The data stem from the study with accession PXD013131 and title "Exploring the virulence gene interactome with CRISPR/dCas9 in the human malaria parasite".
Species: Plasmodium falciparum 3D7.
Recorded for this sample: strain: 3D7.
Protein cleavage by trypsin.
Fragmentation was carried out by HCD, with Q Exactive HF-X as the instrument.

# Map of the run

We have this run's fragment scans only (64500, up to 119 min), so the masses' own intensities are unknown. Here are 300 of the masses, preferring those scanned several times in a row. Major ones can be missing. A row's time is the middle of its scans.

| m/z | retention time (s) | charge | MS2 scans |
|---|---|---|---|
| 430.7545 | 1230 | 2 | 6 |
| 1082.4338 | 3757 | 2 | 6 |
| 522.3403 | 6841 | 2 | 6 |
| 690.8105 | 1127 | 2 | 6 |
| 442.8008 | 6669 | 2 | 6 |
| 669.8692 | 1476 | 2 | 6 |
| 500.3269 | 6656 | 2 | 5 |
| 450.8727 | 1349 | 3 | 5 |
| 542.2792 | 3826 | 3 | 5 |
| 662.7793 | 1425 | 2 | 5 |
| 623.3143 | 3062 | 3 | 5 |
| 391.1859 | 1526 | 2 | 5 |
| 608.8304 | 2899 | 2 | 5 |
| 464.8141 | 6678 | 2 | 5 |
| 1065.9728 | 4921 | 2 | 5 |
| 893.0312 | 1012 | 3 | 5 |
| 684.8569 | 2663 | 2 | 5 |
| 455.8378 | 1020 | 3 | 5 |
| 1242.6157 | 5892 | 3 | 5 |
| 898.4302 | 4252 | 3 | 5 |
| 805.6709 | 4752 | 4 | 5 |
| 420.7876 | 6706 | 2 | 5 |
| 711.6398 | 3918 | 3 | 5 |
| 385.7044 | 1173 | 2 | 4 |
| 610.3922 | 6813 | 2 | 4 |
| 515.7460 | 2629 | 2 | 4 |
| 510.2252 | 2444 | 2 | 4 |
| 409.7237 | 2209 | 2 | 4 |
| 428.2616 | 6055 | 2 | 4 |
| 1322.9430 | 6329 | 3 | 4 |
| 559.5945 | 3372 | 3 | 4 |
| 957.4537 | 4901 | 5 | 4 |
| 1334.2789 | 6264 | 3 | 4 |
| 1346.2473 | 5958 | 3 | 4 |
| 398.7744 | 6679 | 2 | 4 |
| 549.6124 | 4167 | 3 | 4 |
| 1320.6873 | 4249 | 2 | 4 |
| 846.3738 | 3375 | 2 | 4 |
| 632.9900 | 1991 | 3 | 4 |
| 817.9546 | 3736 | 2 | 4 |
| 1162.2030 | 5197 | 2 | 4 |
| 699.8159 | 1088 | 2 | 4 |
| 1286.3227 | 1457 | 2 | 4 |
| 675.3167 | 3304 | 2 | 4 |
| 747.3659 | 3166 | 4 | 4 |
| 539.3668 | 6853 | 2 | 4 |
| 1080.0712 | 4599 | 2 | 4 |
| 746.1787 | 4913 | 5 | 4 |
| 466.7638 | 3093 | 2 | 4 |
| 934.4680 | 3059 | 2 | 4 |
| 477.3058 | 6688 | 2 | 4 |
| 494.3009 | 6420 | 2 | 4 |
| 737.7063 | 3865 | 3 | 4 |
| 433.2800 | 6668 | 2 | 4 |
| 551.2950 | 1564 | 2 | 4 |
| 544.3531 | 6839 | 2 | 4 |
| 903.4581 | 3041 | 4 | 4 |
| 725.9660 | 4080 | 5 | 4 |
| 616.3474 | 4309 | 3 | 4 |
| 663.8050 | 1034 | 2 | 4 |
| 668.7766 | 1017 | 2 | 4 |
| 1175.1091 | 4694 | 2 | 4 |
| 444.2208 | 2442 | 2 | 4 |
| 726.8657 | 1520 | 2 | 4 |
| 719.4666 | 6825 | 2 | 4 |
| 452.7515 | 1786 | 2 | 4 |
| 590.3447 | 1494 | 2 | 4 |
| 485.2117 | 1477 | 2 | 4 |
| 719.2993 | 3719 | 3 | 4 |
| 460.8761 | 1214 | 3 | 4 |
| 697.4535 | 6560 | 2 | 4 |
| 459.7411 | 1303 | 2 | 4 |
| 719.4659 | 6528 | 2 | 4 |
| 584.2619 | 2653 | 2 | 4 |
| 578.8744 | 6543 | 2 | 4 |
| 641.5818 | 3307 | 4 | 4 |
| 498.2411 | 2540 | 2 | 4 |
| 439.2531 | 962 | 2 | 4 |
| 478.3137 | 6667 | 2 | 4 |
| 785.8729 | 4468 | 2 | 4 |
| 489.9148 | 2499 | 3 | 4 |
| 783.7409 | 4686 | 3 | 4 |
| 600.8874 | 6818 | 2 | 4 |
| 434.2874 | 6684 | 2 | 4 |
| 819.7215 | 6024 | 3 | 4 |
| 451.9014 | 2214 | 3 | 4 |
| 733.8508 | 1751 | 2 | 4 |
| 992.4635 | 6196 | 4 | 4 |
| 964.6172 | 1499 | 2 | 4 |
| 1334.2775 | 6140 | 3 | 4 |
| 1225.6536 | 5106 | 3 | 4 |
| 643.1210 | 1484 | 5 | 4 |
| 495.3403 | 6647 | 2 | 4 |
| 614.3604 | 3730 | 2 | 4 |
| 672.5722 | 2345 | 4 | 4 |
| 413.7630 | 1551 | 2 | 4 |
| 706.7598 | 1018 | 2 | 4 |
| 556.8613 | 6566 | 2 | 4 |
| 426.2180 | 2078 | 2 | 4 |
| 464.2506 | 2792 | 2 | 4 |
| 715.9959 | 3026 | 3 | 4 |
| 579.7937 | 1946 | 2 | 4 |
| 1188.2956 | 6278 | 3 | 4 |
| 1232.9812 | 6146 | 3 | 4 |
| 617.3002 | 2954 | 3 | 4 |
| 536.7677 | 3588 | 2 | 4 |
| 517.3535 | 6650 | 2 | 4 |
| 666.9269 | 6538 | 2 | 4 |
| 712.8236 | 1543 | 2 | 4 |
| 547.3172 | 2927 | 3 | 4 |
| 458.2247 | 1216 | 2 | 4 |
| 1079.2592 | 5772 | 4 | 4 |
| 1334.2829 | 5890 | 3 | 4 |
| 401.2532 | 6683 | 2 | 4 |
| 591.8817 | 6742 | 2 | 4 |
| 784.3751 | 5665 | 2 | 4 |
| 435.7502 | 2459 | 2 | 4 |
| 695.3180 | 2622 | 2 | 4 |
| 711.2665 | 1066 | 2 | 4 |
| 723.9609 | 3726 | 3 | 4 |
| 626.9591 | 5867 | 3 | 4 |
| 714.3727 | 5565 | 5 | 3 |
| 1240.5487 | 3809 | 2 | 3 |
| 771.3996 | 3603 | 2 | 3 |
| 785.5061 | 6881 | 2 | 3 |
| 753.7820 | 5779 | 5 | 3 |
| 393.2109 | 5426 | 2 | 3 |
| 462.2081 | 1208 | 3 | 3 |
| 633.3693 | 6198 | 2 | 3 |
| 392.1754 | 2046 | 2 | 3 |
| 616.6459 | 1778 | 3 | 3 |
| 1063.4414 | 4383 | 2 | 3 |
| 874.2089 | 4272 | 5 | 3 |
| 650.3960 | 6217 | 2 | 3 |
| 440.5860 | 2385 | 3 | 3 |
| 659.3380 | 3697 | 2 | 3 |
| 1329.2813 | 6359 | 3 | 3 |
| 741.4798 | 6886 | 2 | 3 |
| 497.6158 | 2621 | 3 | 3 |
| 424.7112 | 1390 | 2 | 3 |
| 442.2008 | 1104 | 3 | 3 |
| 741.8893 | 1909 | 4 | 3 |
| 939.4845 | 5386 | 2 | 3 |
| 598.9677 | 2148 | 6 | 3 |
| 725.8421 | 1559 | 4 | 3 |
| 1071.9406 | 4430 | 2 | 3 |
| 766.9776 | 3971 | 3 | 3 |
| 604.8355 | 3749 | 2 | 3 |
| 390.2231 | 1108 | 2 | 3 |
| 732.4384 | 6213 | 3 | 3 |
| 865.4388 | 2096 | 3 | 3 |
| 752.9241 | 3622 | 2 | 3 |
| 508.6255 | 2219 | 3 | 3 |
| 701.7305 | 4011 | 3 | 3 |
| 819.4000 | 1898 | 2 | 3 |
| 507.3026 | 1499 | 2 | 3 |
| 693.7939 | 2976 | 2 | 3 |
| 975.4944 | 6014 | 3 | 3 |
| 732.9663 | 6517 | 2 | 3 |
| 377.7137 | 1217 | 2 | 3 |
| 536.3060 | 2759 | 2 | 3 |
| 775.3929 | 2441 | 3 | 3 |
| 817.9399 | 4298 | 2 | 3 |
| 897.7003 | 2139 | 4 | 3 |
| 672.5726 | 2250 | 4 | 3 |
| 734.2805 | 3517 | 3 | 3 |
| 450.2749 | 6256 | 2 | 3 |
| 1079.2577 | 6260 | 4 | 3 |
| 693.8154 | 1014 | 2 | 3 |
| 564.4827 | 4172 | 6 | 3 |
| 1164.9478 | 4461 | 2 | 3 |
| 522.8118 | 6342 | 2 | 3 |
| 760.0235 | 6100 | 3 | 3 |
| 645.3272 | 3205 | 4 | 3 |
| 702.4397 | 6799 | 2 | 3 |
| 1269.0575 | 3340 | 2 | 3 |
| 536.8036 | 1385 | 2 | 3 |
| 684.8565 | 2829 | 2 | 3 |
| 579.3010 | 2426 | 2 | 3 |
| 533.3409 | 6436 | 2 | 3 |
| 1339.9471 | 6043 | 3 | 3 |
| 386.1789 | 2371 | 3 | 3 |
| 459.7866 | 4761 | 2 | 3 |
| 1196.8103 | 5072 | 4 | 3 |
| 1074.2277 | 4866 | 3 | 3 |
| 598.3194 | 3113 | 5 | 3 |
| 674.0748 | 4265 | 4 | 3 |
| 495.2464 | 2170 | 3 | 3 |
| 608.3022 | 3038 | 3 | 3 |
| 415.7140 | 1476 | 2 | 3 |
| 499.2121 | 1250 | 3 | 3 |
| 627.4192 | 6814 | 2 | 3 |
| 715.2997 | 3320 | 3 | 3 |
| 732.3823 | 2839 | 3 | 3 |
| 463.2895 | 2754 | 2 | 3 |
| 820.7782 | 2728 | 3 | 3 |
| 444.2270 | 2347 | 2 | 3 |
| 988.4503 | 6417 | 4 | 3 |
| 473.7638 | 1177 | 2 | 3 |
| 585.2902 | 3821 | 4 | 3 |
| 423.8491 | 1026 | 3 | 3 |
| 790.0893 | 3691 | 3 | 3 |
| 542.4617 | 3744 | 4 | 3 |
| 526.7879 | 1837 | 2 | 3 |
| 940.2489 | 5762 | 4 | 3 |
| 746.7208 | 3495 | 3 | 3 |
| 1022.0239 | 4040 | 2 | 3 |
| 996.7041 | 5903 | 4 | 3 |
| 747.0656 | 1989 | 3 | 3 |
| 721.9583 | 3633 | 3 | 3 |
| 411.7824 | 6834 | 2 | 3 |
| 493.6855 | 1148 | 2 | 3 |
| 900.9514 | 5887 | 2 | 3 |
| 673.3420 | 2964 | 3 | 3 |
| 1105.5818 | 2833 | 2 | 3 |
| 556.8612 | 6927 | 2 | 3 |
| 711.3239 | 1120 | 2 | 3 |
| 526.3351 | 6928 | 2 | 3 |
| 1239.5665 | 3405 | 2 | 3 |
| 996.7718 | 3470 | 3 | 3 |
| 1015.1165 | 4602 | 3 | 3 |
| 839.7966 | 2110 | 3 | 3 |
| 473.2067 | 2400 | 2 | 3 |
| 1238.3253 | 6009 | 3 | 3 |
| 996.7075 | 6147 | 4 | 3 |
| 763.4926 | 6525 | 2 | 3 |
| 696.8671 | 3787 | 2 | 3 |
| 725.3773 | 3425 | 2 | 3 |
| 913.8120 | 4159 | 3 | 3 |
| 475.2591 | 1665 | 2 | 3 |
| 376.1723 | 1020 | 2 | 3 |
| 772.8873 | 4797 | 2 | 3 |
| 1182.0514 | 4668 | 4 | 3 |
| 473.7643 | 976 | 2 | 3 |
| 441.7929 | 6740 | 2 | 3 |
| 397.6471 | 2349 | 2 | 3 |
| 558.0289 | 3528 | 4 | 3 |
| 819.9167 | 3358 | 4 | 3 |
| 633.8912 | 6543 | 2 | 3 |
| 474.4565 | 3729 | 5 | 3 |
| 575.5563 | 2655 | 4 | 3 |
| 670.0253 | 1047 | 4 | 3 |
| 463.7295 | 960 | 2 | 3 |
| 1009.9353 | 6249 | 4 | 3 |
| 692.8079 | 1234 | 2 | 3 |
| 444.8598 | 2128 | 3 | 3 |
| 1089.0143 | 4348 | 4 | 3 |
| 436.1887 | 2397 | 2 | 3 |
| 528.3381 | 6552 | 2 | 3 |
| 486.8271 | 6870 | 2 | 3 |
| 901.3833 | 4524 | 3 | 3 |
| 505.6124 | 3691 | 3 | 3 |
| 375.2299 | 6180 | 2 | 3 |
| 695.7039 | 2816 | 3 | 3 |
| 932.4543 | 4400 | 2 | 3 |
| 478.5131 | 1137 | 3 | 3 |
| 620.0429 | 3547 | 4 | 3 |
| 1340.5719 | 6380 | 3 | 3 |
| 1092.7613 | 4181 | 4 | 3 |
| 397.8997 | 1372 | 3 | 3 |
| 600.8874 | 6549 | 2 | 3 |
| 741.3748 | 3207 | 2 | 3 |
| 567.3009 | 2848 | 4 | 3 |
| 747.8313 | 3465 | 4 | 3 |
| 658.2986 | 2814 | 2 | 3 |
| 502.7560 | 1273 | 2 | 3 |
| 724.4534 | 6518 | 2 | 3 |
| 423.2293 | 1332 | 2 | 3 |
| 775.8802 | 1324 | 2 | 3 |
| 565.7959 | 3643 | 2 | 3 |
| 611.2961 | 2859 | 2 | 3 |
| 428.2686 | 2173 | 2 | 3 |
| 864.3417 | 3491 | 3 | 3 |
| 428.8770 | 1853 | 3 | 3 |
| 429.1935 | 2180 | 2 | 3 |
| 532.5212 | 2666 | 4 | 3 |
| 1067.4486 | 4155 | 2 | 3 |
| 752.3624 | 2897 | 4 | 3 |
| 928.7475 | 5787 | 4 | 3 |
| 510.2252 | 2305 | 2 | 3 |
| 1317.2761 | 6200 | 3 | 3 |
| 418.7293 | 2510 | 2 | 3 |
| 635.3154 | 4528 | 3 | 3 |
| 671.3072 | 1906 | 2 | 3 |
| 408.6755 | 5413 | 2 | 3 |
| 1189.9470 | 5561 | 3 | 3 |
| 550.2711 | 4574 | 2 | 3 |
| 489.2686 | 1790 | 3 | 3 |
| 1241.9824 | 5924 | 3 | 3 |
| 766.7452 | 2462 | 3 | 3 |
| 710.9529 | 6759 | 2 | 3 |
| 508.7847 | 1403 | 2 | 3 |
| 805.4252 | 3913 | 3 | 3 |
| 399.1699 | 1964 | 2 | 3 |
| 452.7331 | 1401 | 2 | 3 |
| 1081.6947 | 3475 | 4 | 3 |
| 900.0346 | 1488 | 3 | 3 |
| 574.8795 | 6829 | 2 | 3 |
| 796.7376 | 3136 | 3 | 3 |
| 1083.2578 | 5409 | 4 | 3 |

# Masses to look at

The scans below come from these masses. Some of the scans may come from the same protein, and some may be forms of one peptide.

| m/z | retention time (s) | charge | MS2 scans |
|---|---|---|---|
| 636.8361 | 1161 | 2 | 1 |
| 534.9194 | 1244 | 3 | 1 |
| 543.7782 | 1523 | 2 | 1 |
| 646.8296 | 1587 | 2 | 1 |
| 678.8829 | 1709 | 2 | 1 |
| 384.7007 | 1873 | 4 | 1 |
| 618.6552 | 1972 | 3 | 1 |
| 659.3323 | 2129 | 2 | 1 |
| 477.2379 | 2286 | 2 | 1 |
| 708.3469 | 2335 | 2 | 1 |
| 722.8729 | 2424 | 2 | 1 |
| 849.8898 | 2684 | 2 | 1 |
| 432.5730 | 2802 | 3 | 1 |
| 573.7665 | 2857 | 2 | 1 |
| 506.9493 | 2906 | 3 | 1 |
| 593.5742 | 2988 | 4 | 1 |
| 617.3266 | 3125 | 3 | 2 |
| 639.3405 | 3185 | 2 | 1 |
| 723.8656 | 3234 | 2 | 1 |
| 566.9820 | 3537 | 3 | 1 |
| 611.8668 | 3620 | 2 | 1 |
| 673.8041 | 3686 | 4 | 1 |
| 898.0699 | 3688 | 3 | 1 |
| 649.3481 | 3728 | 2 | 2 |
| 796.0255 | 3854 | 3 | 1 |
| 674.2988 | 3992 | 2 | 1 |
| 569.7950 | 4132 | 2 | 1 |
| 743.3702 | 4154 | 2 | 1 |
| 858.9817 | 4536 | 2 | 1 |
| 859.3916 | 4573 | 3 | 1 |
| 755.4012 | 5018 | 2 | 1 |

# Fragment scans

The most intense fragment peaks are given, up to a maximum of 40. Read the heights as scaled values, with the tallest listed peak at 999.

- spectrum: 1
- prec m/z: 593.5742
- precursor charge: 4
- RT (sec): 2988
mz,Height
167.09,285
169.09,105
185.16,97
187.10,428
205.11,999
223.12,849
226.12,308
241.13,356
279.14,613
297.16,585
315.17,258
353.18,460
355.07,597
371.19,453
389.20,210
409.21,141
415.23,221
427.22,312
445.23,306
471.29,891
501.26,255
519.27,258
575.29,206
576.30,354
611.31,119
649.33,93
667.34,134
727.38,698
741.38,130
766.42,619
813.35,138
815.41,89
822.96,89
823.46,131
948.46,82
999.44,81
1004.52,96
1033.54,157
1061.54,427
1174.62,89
Potential peptides:
- KGQTPSQIGATLRDNYGIPQVK (toss-up)
Annotated peaks:
- b3-NH3, 297.16
- b4, 415.23
- y4, 471.29
- b7, 727.38
- y14^2+, 766.42
- y15^2+, 822.96
- y15^2+ isotope, 823.46
- y9, 1033.54

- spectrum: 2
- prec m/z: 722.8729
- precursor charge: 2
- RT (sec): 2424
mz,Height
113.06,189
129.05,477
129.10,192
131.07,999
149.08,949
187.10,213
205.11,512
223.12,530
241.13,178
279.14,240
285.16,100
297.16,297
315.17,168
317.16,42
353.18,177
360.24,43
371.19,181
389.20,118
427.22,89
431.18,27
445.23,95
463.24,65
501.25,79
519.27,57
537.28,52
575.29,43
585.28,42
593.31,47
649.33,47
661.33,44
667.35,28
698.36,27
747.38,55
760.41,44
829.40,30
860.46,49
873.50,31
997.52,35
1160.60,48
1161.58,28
Potential peptides:
- NGIYHLMINNQK (very likely)
Annotated peaks:
- y1-H2O, 129.10
- b3, 285.16
- b8-NH3^2+, 463.24
- b5, 585.28
- b6, 698.36
- y6, 747.38
- b7, 829.40
- y7, 860.46
- y8, 997.52
- y9, 1160.60

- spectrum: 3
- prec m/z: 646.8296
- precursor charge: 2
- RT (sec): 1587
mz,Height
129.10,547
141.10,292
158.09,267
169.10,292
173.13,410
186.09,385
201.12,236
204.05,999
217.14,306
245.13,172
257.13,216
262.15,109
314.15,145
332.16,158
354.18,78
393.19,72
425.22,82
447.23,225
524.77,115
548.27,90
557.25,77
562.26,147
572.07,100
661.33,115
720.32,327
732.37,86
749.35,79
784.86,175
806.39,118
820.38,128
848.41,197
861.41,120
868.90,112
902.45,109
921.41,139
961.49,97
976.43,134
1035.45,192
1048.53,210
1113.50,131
Potential peptides:
- LMSLKGDSENAK (very likely)
Annotated peaks:
- y1-H2O, 129.10
- y2-NH3, 201.12
- a2, 217.14
- b2, 245.13
- b3-H2O, 314.15
- b3, 332.16
- y10^2+, 524.77
- y5, 548.27
- y7, 720.32
- y8, 848.41
- y9, 961.49
- y10, 1048.53

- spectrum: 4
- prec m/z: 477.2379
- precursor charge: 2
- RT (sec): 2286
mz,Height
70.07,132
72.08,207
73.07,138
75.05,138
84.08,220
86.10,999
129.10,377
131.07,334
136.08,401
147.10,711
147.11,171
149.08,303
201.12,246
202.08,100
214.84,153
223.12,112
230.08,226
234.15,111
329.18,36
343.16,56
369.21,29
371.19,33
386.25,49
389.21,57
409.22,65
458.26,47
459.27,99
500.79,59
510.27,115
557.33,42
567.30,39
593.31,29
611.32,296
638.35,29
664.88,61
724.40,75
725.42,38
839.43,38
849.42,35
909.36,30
Potential peptides:
- NDITTSFR (near certain)
Annotated peaks:
- imm(L/I), 86.10
- a2, 202.08
- b2, 230.08
- b3, 343.16
- y3, 409.22
- y4, 510.27
- y5-H2O, 593.31
- y5, 611.32
- y6, 724.40
- y7, 839.43

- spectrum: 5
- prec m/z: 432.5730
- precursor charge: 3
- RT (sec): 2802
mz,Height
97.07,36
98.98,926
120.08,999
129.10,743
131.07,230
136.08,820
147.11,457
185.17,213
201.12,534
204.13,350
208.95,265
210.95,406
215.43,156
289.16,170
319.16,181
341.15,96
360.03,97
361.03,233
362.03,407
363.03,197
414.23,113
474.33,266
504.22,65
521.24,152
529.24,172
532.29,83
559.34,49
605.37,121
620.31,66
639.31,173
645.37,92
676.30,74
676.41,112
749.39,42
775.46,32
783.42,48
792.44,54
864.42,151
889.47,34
Potential peptides:
- NDKYVAMTLIK (near certain)
Annotated peaks:
- y1-H2O, 129.10
- imm(Y), 136.08
- y1, 147.11
- b3-NH3, 341.15
- y4, 474.33
- b4, 521.24
- y5, 605.37
- b5, 620.31
- y6, 676.41
- y7, 775.46

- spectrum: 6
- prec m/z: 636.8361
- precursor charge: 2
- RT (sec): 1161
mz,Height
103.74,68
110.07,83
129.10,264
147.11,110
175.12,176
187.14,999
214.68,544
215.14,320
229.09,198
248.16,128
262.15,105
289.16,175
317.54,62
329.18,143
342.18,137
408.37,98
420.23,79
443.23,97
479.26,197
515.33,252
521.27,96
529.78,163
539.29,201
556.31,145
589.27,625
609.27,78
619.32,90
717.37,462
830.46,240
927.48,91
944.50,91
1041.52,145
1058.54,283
Potential peptides:
- TINNLKGNENR (near certain)
Annotated peaks:
- y1, 175.12
- a2, 187.14
- b2, 215.14
- int NN, 229.09
- y2, 289.16
- b3, 329.18
- int INN, 342.18
- b4, 443.23
- y9-NH3^2+, 521.27
- y9^2+, 529.78
- b5-NH3, 539.29
- b5, 556.31
- y5, 589.27
- y6, 717.37
- y7, 830.46
- y8-NH3, 927.48
- y8, 944.50
- y9-NH3, 1041.52
- y9, 1058.54

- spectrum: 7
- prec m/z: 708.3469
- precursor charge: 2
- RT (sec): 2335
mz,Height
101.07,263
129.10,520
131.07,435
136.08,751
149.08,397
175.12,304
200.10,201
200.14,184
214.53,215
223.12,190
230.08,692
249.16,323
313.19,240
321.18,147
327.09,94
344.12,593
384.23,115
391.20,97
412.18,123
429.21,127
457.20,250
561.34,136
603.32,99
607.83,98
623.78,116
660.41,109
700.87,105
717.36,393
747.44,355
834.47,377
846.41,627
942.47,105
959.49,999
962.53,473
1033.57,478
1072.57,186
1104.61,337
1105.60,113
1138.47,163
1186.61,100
Potential peptides:
- NDNILENNTNVR (near certain)
Annotated peaks:
- y1, 175.12
- b2, 230.08
- b3-NH3, 327.09
- b3, 344.12
- a4, 429.21
- b4, 457.20
- y5, 603.32
- y6, 717.36
- y7, 846.41
- y8-NH3, 942.47
- y8, 959.49
- y9, 1072.57
- y10, 1186.61

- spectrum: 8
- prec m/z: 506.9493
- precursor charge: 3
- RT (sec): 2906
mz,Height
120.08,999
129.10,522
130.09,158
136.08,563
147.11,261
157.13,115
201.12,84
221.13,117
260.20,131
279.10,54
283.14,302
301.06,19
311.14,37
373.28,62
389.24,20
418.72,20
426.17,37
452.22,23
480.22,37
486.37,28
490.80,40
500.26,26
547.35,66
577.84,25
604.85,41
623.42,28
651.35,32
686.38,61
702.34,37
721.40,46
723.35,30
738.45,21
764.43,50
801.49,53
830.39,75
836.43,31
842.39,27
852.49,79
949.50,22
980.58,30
Potential peptides:
- FYDLKNDHIILK (near certain)
Annotated peaks:
- imm(F), 120.08
- y1-H2O, 129.10
- y1-NH3, 130.09
- imm(Y), 136.08
- y1, 147.11
- y2, 260.20
- int YD, 279.10
- a2, 283.14
- b2, 311.14
- y3, 373.28
- b3, 426.17
- int NDHI, 480.22
- y4, 486.37
- y8^2+, 490.80
- y9^2+, 547.35
- y10^2+, 604.85
- y5, 623.42
- y11^2+, 686.38
- y6, 738.45
- y7, 852.49
- y8, 980.58

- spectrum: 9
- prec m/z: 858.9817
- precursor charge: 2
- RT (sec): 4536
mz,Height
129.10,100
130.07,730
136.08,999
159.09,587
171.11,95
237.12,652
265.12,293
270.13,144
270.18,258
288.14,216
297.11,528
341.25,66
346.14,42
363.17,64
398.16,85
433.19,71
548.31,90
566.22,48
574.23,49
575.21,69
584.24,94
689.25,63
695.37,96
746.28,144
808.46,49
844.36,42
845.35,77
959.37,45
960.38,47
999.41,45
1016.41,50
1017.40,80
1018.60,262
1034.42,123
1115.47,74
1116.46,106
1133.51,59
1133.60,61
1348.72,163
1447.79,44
Potential peptides:
- IGVVSQDPLLFSNSIK (near certain)
Annotated peaks:
- y1-H2O, 129.10
- b2, 171.11
- b3, 270.18
- y5, 548.31
- y6, 695.37
- y7, 808.46
- y9, 1018.60
- y12, 1348.72
- y13, 1447.79

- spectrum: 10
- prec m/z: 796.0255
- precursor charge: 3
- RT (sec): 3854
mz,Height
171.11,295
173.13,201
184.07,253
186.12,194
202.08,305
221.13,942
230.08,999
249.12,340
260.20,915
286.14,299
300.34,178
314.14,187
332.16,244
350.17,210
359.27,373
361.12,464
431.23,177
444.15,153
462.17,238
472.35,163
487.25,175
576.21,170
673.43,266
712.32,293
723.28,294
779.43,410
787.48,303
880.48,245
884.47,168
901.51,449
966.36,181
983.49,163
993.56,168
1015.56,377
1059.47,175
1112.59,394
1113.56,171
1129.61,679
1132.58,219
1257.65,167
Potential peptides:
- NDMTNFQDYQNNNNNSLVLK (near certain)
Annotated peaks:
- a2, 202.08
- b2, 230.08
- y2, 260.20
- y3, 359.27
- b3, 361.12
- b4-H2O, 444.15
- b4, 462.17
- y4, 472.35
- b5, 576.21
- y6, 673.43
- b6, 723.28
- y7, 787.48
- y8, 901.51
- b8, 966.36
- y9, 1015.56
- y10, 1129.61
- y11, 1257.65

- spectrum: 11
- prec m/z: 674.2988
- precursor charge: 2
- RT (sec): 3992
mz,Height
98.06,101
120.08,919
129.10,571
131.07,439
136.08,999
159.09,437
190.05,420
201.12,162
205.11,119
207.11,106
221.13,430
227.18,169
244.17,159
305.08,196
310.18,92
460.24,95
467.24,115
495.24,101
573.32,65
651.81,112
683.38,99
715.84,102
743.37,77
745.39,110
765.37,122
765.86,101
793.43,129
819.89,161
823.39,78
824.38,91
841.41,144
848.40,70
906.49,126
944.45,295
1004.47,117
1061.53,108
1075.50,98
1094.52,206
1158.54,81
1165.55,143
Potential peptides:
- (+42.01)-M(+15.99)DVSNYEYLR (very likely)
Annotated peaks:
- imm(Y), 136.08
- b1, 190.05
- b2, 305.08
- y5, 743.37
- y7, 944.45
- y9, 1158.54

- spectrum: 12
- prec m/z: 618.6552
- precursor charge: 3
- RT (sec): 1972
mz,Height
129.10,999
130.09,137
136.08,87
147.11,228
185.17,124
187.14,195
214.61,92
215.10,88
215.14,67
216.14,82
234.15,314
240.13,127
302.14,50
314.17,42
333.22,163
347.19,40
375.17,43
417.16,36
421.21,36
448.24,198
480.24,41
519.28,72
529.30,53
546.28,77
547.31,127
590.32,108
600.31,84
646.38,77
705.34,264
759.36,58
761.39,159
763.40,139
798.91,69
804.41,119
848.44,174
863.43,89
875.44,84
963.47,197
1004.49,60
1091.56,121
Potential peptides:
- KEYQTIKDSDVVDVSK (near certain)
Annotated peaks:
- y1-H2O, 129.10
- y1-NH3, 130.09
- imm(Y), 136.08
- y1, 147.11
- int TI-CO, 187.14
- int DV, 215.10
- int TI, 215.14
- y2-H2O, 216.14
- y2, 234.15
- b2-H2O, 240.13
- int SDV, 302.14
- int DVV, 314.17
- y3, 333.22
- int DSDV, 417.16
- b3, 421.21
- y4, 448.24
- y5-H2O, 529.30
- y10^2+, 546.28
- y5, 547.31
- y6, 646.38
- b6, 763.40
- y14^2+, 798.91
- y8, 848.44
- y15^2+, 863.43
- y9, 963.47
- y10, 1091.56

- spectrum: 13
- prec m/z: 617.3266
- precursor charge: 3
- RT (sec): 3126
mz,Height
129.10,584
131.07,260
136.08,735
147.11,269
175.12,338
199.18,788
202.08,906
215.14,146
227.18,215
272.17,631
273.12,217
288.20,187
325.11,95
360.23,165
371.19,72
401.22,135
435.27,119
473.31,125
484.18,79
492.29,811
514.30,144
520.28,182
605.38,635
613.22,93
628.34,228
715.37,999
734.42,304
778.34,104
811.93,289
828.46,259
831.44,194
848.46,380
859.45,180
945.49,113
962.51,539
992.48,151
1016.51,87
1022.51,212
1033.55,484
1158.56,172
Potential peptides:
- IKDVTTSNYLSNIEPR (near certain)
Annotated peaks:
- imm(Y), 136.08
- y1, 175.12
- y2, 272.17
- y3, 401.22
- y4, 514.30
- y5, 628.34
- y6, 715.37
- y7, 828.46
- b8, 859.45
- b9, 1022.51
Probably mixed in: SNANNELGFLR, charge 2, m/z 617.81; its peaks: b2 202.08, b3 273.12, y2 288.20, y3 435.27, y4 492.29, y5 605.38, y6 734.42, y7 848.46, y8 962.51, y9 1033.55

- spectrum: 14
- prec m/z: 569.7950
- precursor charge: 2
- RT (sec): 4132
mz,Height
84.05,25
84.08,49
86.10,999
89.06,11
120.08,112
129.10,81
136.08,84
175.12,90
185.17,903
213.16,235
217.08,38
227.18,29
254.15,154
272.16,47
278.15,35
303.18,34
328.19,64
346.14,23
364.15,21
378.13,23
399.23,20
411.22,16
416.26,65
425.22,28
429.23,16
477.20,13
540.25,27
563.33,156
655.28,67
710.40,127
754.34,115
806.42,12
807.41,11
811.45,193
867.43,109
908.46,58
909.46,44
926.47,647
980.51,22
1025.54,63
Potential peptides:
- GTILVDDFMK (near certain)
Annotated peaks:
- imm(K-NH3), 84.08
- imm(L/I), 86.10
- imm(F), 120.08
- y1-H2O, 129.10
- b3-H2O, 254.15
- b3, 272.16
- y2, 278.15
- int LVD, 328.19
- int DDF, 378.13
- y3, 425.22
- int VDDF, 477.20
- y4, 540.25
- y5, 655.28
- y6, 754.34
- y7, 867.43
- y8, 980.51

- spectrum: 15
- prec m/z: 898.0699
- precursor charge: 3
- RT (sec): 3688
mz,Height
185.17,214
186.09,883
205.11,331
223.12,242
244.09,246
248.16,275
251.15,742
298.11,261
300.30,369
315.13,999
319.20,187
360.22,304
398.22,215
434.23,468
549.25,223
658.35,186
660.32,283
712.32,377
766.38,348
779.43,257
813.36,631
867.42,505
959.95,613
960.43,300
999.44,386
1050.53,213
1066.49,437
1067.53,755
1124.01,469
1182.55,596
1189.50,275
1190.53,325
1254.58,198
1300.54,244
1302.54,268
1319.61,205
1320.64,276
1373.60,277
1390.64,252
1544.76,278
Potential peptides:
- ANEMDNVYHDIAHDSLTNYENVK (near certain)
Annotated peaks:
- b2, 186.09
- int NE, 244.09
- b3-NH3, 298.11
- b3, 315.13
- y3, 360.22
- y11^2+, 660.32
- y6, 766.38
- y7, 867.42
- y16^2+, 959.95
- y18^2+, 1066.49
- y9, 1067.53
- y19^2+, 1124.01
- y10, 1182.55
- b11, 1302.54
- y11, 1319.61
- b12, 1373.60
- y12, 1390.64

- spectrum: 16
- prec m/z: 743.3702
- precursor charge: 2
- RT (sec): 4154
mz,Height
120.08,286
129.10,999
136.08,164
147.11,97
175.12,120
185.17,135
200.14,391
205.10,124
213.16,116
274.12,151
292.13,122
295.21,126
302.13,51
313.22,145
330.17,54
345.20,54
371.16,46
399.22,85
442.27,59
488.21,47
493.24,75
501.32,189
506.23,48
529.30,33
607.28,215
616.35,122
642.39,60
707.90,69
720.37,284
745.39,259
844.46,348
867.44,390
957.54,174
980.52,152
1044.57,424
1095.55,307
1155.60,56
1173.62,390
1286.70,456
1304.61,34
Potential peptides:
- FGSVDLFINGSSSR (near certain)
Annotated peaks:
- imm(F), 120.08
- y1, 175.12
- b2, 205.10
- b3-H2O, 274.12
- b3, 292.13
- int SVD, 302.13
- b5-H2O, 488.21
- y5, 493.24
- b5, 506.23
- y6, 607.28
- y7, 720.37
- y8, 867.44
- y9, 980.52
- y10, 1095.55

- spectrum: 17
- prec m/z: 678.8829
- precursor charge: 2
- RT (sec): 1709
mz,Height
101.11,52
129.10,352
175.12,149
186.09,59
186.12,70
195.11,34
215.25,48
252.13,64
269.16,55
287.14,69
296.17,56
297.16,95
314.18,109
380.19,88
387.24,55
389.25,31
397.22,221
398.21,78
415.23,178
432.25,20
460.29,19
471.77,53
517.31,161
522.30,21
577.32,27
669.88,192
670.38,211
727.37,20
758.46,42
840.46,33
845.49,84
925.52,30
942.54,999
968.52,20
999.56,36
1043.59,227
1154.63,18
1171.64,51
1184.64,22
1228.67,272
Potential peptides:
- KGQTPSQIGATLR (near certain)
Annotated peaks:
- a1, 101.11
- y1, 175.12
- int GQ, 186.09
- b2, 186.12
- int GQT, 287.14
- b3-H2O, 296.17
- b3-NH3, 297.16
- b3, 314.18
- a4, 387.24
- y3, 389.25
- b4-H2O, 397.22
- b4-NH3, 398.21
- b4, 415.23
- y4, 460.29
- y9^2+, 471.77
- y5, 517.31
- y10^2+, 522.30
- y11-H2O^2+, 577.32
- parent-H2O^2+, 669.88
- parent-NH3^2+, 670.38
- b7, 727.37
- y7, 758.46
- b8, 840.46
- y8, 845.49
- y9-NH3, 925.52
- y9, 942.54
- b10, 968.52
- y10, 1043.59
- y11, 1171.64
- y12, 1228.67

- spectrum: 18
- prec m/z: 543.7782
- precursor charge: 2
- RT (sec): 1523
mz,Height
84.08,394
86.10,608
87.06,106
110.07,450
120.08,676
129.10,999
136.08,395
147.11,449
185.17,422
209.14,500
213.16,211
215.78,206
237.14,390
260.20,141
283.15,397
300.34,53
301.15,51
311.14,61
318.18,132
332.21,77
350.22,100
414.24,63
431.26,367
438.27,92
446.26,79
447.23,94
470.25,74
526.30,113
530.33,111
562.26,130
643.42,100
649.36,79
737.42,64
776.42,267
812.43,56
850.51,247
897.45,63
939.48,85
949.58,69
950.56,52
Potential peptides:
- FYDSKGEIK (near certain)
Annotated peaks:
- imm(K-NH3), 84.08
- imm(L/I), 86.10
- imm(F), 120.08
- y1-H2O, 129.10
- imm(Y), 136.08
- y1, 147.11
- y2, 260.20
- a2, 283.15
- b2, 311.14
- y4, 446.26
- y8^2+, 470.25
- y7, 776.42
- y8, 939.48

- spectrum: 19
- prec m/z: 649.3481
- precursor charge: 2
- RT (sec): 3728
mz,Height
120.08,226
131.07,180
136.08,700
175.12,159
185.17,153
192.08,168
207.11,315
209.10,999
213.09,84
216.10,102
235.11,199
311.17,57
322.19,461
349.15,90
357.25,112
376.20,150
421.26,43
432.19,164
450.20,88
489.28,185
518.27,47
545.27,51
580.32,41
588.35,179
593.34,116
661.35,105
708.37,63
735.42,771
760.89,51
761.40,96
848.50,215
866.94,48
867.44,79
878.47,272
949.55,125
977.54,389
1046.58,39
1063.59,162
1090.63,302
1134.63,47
Potential peptides:
- YANTIFVLSNR (near certain)
Annotated peaks:
- imm(F), 120.08
- imm(Y), 136.08
- y1, 175.12
- a2, 207.11
- int NT, 216.10
- b2, 235.11
- b3, 349.15
- y3, 376.20
- b4-H2O, 432.19
- b4, 450.20
- y4, 489.28
- b5-H2O, 545.27
- y5, 588.35
- y6, 735.42
- y7, 848.50
- y8, 949.55
- y9-NH3, 1046.58
- y9, 1063.59
- y10, 1134.63

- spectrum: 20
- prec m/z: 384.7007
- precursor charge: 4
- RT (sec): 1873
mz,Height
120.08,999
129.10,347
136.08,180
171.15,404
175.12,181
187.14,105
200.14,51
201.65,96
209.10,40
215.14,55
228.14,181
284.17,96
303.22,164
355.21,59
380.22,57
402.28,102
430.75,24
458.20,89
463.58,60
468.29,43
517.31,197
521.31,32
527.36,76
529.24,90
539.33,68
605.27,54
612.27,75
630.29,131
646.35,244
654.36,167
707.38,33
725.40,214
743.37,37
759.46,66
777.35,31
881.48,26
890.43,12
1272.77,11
Potential peptides:
- FGREDATLEDVKR (near certain)
Annotated peaks:
- imm(F), 120.08
- y1, 175.12
- int TL-CO, 187.14
- y3^2+, 201.65
- int TL, 215.14
- y2, 303.22
- y6^2+, 380.22
- y3, 402.28
- y7^2+, 430.75
- int GRED, 458.20
- y12^3+, 463.58
- y4, 517.31
- b5, 605.27
- y5, 646.35
- b7, 777.35
- b8, 890.43

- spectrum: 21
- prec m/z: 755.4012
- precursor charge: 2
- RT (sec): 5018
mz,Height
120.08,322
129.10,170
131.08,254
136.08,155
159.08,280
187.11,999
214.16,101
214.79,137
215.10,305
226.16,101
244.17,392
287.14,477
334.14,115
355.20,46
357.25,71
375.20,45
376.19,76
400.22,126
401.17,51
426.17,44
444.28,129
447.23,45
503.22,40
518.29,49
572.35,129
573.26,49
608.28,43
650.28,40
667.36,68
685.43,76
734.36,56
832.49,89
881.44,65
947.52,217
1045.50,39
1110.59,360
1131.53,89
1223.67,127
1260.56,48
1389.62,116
Potential peptides:
- SAQLYDFIQSLPK (near certain)
Annotated peaks:
- imm(F), 120.08
- y1-H2O, 129.10
- a2, 131.08
- imm(Y), 136.08
- b2, 159.08
- y2-H2O, 226.16
- y2, 244.17
- b3, 287.14
- y3, 357.25
- int DFI, 376.19
- b4, 400.22
- int YDF, 426.17
- y4, 444.28
- y5, 572.35
- y11-H2O^2+, 667.36
- y6, 685.43
- y7, 832.49
- y8, 947.52
- y9, 1110.59
- y10, 1223.67

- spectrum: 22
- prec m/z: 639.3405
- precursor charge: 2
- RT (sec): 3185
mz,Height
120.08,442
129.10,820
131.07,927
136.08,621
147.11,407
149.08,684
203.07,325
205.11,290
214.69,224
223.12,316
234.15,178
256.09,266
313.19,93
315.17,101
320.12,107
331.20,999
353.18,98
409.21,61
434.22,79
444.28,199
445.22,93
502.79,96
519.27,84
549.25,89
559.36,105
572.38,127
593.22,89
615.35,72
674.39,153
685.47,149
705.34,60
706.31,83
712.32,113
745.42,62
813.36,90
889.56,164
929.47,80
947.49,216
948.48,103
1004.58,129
Potential peptides:
- DSADGFLKIPSK (near certain)
Annotated peaks:
- imm(F), 120.08
- y1-H2O, 129.10
- y1, 147.11
- b2, 203.07
- y2, 234.15
- b3-H2O, 256.09
- y3-H2O, 313.19
- int DGF, 320.12
- y3, 331.20
- y4, 444.28
- y9^2+, 502.79
- y5, 572.38
- b6, 593.22
- y6, 685.47
- b7, 706.31
- y8, 889.56
- b9-H2O, 929.47
- b9, 947.49
- y9, 1004.58

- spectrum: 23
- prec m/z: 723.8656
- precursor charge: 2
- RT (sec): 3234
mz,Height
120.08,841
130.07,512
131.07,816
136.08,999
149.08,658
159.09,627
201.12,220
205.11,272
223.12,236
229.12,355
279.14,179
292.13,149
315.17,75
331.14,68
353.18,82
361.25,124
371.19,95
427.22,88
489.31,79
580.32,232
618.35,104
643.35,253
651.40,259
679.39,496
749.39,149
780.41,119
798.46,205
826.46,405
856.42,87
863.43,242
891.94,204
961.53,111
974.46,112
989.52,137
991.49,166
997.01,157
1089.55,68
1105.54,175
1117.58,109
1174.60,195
Potential peptides:
- IDLNQNMEQTLK (near certain)
Annotated peaks:
- a2, 201.12
- b2, 229.12
- y3, 361.25
- y4, 489.31
- y5, 618.35
- y6, 749.39
- y7, 863.43
- y8-NH3, 974.46
- y8, 991.49
- y9, 1105.54

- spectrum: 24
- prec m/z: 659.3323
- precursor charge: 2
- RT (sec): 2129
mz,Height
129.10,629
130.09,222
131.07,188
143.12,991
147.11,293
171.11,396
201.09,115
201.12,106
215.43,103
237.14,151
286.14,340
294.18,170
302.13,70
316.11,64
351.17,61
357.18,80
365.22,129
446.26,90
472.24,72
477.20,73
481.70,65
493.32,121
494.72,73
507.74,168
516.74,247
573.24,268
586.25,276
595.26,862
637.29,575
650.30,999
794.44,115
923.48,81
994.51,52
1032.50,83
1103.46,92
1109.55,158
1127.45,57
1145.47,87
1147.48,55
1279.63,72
Potential peptides: unassigned

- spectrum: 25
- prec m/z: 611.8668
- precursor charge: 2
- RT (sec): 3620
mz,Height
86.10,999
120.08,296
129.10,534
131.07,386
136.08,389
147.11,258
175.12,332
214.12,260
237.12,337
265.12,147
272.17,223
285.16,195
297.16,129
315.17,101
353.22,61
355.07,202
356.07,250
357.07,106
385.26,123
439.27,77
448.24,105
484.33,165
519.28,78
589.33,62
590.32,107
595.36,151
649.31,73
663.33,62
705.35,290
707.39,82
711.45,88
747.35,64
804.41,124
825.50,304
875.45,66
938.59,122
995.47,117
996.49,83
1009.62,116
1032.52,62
Potential peptides:
- VNALNNIVLPR (near certain)
Annotated peaks:
- imm(L/I), 86.10
- y1, 175.12
- b2, 214.12
- y2, 272.17
- b3, 285.16
- y3, 385.26
- y4, 484.33
- y6, 711.45
- y7, 825.50
- y8, 938.59
- y9, 1009.62
Probably mixed in: TLKGETTTEAVDAATAEK, charge 3, m/z 612.65; its peaks: y1 147.11, y4 448.24, y5 519.28, y6 590.32, y7 705.35, y8 804.41, y9 875.45, b10 1032.52

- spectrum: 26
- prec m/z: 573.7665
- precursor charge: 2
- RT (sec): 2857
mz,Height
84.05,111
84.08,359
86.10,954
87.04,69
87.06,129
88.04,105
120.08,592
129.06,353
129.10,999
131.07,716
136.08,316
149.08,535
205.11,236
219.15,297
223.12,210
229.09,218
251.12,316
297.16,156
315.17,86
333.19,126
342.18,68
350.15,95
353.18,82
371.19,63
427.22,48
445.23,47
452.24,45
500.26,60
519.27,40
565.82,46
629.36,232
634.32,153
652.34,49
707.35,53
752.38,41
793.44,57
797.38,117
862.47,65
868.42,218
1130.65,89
Potential peptides:
- MFAYSVDGTR (very likely)
Annotated peaks:
- imm(D), 88.04
- imm(F), 120.08
- imm(Y), 136.08
- a2, 251.12
- y3, 333.19
- b3, 350.15
- y6, 634.32
- y7, 797.38
- y8, 868.42

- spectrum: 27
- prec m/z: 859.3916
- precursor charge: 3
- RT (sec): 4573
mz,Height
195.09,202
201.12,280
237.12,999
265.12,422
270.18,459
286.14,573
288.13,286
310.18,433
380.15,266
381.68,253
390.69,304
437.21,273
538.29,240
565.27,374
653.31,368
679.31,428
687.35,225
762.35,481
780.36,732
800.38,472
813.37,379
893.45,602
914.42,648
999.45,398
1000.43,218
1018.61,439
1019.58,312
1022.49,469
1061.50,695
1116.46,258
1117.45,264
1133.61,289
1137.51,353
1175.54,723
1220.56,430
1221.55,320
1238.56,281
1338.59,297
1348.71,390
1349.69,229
Potential peptides:
- HGLEQNTLEDTYNFNFDDIYK (near certain)
Annotated peaks:
- b2, 195.09
- int TY-CO, 237.12
- int TY, 265.12
- y2, 310.18
- int DTY, 380.15
- b7-H2O^2+, 381.68
- b7^2+, 390.69
- b4, 437.21
- y4, 538.29
- b5, 565.27
- y5, 653.31
- b6, 679.31
- b7-H2O, 762.35
- b7, 780.36
- y6, 800.38
- b8, 893.45
- y7, 914.42
- b9, 1022.49
- y8, 1061.50
- b10, 1137.51
- y9, 1175.54
- b11-H2O, 1220.56
- b11-NH3, 1221.55
- b11, 1238.56
- y10, 1338.59

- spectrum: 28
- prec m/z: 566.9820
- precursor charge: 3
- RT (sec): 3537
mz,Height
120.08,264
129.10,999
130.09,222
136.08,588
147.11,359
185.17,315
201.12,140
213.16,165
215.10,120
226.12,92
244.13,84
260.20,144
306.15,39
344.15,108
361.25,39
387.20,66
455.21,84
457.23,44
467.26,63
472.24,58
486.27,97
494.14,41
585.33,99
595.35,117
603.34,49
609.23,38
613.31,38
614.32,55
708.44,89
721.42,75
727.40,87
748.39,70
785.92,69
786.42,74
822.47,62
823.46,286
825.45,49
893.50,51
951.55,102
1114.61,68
Potential peptides:
- KDVEIYKDLSFTLK (near certain)
Annotated peaks:
- imm(F), 120.08
- y1-H2O, 129.10
- y1-NH3, 130.09
- imm(Y), 136.08
- y1, 147.11
- int LS, 201.12
- int DV, 215.10
- b2-H2O, 226.12
- b2, 244.13
- y2, 260.20
- int DVE, 344.15
- y3, 361.25
- b4-NH3, 455.21
- b4, 472.24
- b5, 585.33
- y5, 595.35
- y6, 708.44
- b6, 748.39
- y13^2+, 785.92
- y13^2+ isotope, 786.42
- y7, 823.46
- y8, 951.55
- y9, 1114.61

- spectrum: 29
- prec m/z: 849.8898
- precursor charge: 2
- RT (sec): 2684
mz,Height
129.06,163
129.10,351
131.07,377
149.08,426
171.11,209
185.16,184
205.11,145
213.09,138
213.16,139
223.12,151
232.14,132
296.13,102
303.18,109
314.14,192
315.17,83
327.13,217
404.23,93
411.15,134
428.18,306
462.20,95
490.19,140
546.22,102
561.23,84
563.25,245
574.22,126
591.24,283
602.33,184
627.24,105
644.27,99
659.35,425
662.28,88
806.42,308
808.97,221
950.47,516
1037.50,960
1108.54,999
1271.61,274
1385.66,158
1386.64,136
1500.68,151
Potential peptides:
- TPDNYASGSFGPTTAGR (near certain)
Annotated peaks:
- a2, 171.11
- int PD, 213.09
- y2, 232.14
- b3-H2O, 296.13
- y3, 303.18
- b3, 314.14
- int PDN, 327.13
- y4, 404.23
- b4-NH3, 411.15
- b4, 428.18
- int PDNY, 490.19
- int PDNYA, 561.23
- a5, 563.25
- b5-NH3, 574.22
- b5, 591.24
- y6, 602.33
- b6-H2O, 644.27
- y7, 659.35
- b6, 662.28
- y8, 806.42
- y10, 950.47
- y11, 1037.50
- y12, 1108.54
- y13, 1271.61
- y14, 1385.66
- y15, 1500.68

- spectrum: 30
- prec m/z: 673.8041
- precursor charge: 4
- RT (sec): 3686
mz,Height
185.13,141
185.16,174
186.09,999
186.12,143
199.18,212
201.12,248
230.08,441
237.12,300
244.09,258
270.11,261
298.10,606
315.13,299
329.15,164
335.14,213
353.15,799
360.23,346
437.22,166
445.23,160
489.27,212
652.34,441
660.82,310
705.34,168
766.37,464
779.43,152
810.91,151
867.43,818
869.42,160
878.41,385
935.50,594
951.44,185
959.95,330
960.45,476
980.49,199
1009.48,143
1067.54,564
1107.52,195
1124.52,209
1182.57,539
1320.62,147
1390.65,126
The same neutral mass as scan 15, in a different charge state and at about the same time. Shared peaks include that scan's b3, y3, y6, y7, y9, y10, y12 and y16^2+.
Potential peptides:
- ANEMDNVYHDIAHDSLTNYENVK (near certain)
Annotated peaks:
- int IA, 185.13
- b2, 186.09
- int SL, 201.12
- int DN, 230.08
- int NE, 244.09
- b3-NH3, 298.10
- b3, 315.13
- int DNV, 329.15
- y3, 360.23
- int HDIA, 437.22
- y4, 489.27
- y5, 652.34
- y6, 766.37
- y7, 867.43
- y15-H2O^2+, 869.42
- y15^2+, 878.41
- y16-NH3^2+, 951.44
- y16^2+, 959.95
- y16^2+ isotope, 960.45
- y8, 980.49
- y17^2+, 1009.48
- y9, 1067.54
- y10, 1182.57
- y12, 1390.65

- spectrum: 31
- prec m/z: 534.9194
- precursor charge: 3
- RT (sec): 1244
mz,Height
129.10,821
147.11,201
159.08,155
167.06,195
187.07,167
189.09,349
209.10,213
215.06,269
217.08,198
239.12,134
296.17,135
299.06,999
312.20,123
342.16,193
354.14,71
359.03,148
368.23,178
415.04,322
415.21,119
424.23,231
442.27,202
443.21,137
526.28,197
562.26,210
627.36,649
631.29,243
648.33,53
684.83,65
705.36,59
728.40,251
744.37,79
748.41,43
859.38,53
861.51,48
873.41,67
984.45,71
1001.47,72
Potential peptides:
- SEEQKQEISEHMK (near certain)
Annotated peaks:
- y1-H2O, 129.10
- y1, 147.11
- a2, 189.09
- b2, 217.08
- y3, 415.21
- y5, 631.29
- y11-H2O^2+, 684.83
- y6, 744.37
- b7, 859.38
- y7, 873.41
- y8-NH3, 984.45
- y8, 1001.47

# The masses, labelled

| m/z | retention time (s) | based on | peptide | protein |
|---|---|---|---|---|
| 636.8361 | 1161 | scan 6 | TINNLKGNENR | PF3D7_0523000 |
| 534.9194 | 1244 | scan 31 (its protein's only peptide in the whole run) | SEEQKQEISEHMK | CBP1 (rests on one peptide) |
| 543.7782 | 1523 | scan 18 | FYDSKGEIK | Multidrug resistance protein 2 (Q8IKZ6) |
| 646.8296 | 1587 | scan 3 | LMSLKGDSENAK | PF3D7_0523000 |
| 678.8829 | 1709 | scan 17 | KGQTPSQIGATLR | 40S ribosomal protein S15 (Q8IDB0) |
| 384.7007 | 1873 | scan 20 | FGREDATLEDVKR | PF3D7_0523000 |
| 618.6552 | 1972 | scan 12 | KEYQTIKDSDVVDVSK | PF3D7_0523000 |
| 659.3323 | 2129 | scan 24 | unknown | - |
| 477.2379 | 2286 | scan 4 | NDITTSFR | Multidrug resistance protein 2 (Q8IKZ6) |
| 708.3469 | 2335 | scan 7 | NDNILENNTNVR | Uncharacterized protein (Q8IB11) |
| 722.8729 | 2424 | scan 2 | NGIYHLMINNQK | PF3D7_0523000 |
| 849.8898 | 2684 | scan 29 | TPDNYASGSFGPTTAGR | Fumarate hydratase (Q8I2N6) |
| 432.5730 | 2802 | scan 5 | NDKYVAMTLIK | Fumarate hydratase (Q8I2N6) |
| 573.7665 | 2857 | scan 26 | MFAYSVDGTR | Protein phosphatase PPM8, putative (Q8II13) |
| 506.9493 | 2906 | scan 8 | FYDLKNDHIILK | PF3D7_0523000 |
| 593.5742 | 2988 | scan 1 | KGQTPSQIGATLRDNYGIPQVK (uncertain) | 40S ribosomal protein S15 (Q8IDB0), if the peptide is right |
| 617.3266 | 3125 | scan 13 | IKDVTTSNYLSNIEPR | Serine/threonine protein phosphatase UIS2, putative (Q8IKJ1) |
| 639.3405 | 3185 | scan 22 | DSADGFLKIPSK | TF of Bos taurus, a contaminant |
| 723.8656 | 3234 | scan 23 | IDLNQNMEQTLK | Fumarate hydratase (Q8I2N6) |
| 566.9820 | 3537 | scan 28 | KDVEIYKDLSFTLK | PF3D7_0523000 |
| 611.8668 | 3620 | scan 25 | VNALNNIVLPR | V-type proton ATPase subunit D, putative (Q8IDS0) |
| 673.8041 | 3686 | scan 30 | ANEMDNVYHDIAHDSLTNYENVK | Multidrug resistance protein 2 (Q8IKZ6) |
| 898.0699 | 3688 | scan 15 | ANEMDNVYHDIAHDSLTNYENVK | Multidrug resistance protein 2 (Q8IKZ6) |
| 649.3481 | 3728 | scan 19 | YANTIFVLSNR | PF3D7_0523000 |
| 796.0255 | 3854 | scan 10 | NDMTNFQDYQNNNNNSLVLK | PF3D7_0523000 |
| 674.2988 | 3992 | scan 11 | (+42.01)-M(+15.99)DVSNYEYLR | Multidrug resistance protein 2 (Q8IKZ6) |
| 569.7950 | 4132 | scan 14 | GTILVDDFMK | PF3D7_0523000 |
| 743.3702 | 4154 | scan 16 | FGSVDLFINGSSSR | Serine/threonine protein phosphatase UIS2, putative (Q8IKJ1) |
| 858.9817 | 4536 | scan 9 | IGVVSQDPLLFSNSIK | PF3D7_0523000 |
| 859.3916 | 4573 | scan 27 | HGLEQNTLEDTYNFNFDDIYK | Uncharacterized protein (Q8IB11) |
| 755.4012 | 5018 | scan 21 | SAQLYDFIQSLPK | Multidrug resistance protein 2 (Q8IKZ6) |

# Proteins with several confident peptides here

- Scans 2, 3, 6, 8, 9, 10, 12, 14, 19, 20 and 28: 11 peptides of Multidrug resistance protein 1 (PF3D7_0523000, Q7K6A5). These scans cover residues 391-404, 457-472, 522-537, 604-614, 628-638, 684-695, 1056-1065, 1080-1091, 1177-1208 and 1271-1283 of its 1419 residues.
- Scans 4, 11, 15, 18, 21 and 30: 5 peptides of Multidrug resistance protein 2 (PF3D7_1447900, Q8IKZ6). These scans cover residues 1-10, 532-554, 737-745, 799-811 and 958-965 of its 1024 residues.
- Scans 5, 23 and 29: 3 peptides of Fumarate hydratase (PF3D7_0927300, Q8I2N6). These scans cover residues 165-175, 500-511 and 567-583 of its 681 residues.
- Scans 7 and 27: 2 peptides of Uncharacterized protein (PF3D7_0817600, Q8IB11). These scans cover residues 322-333 and 706-726 of its 962 residues.
- Scans 13 and 16: 2 peptides of Serine/threonine protein phosphatase UIS2, putative (PF3D7_1464600, Q8IKJ1). These scans cover residues 947-960 and 1374-1389 of its 1442 residues.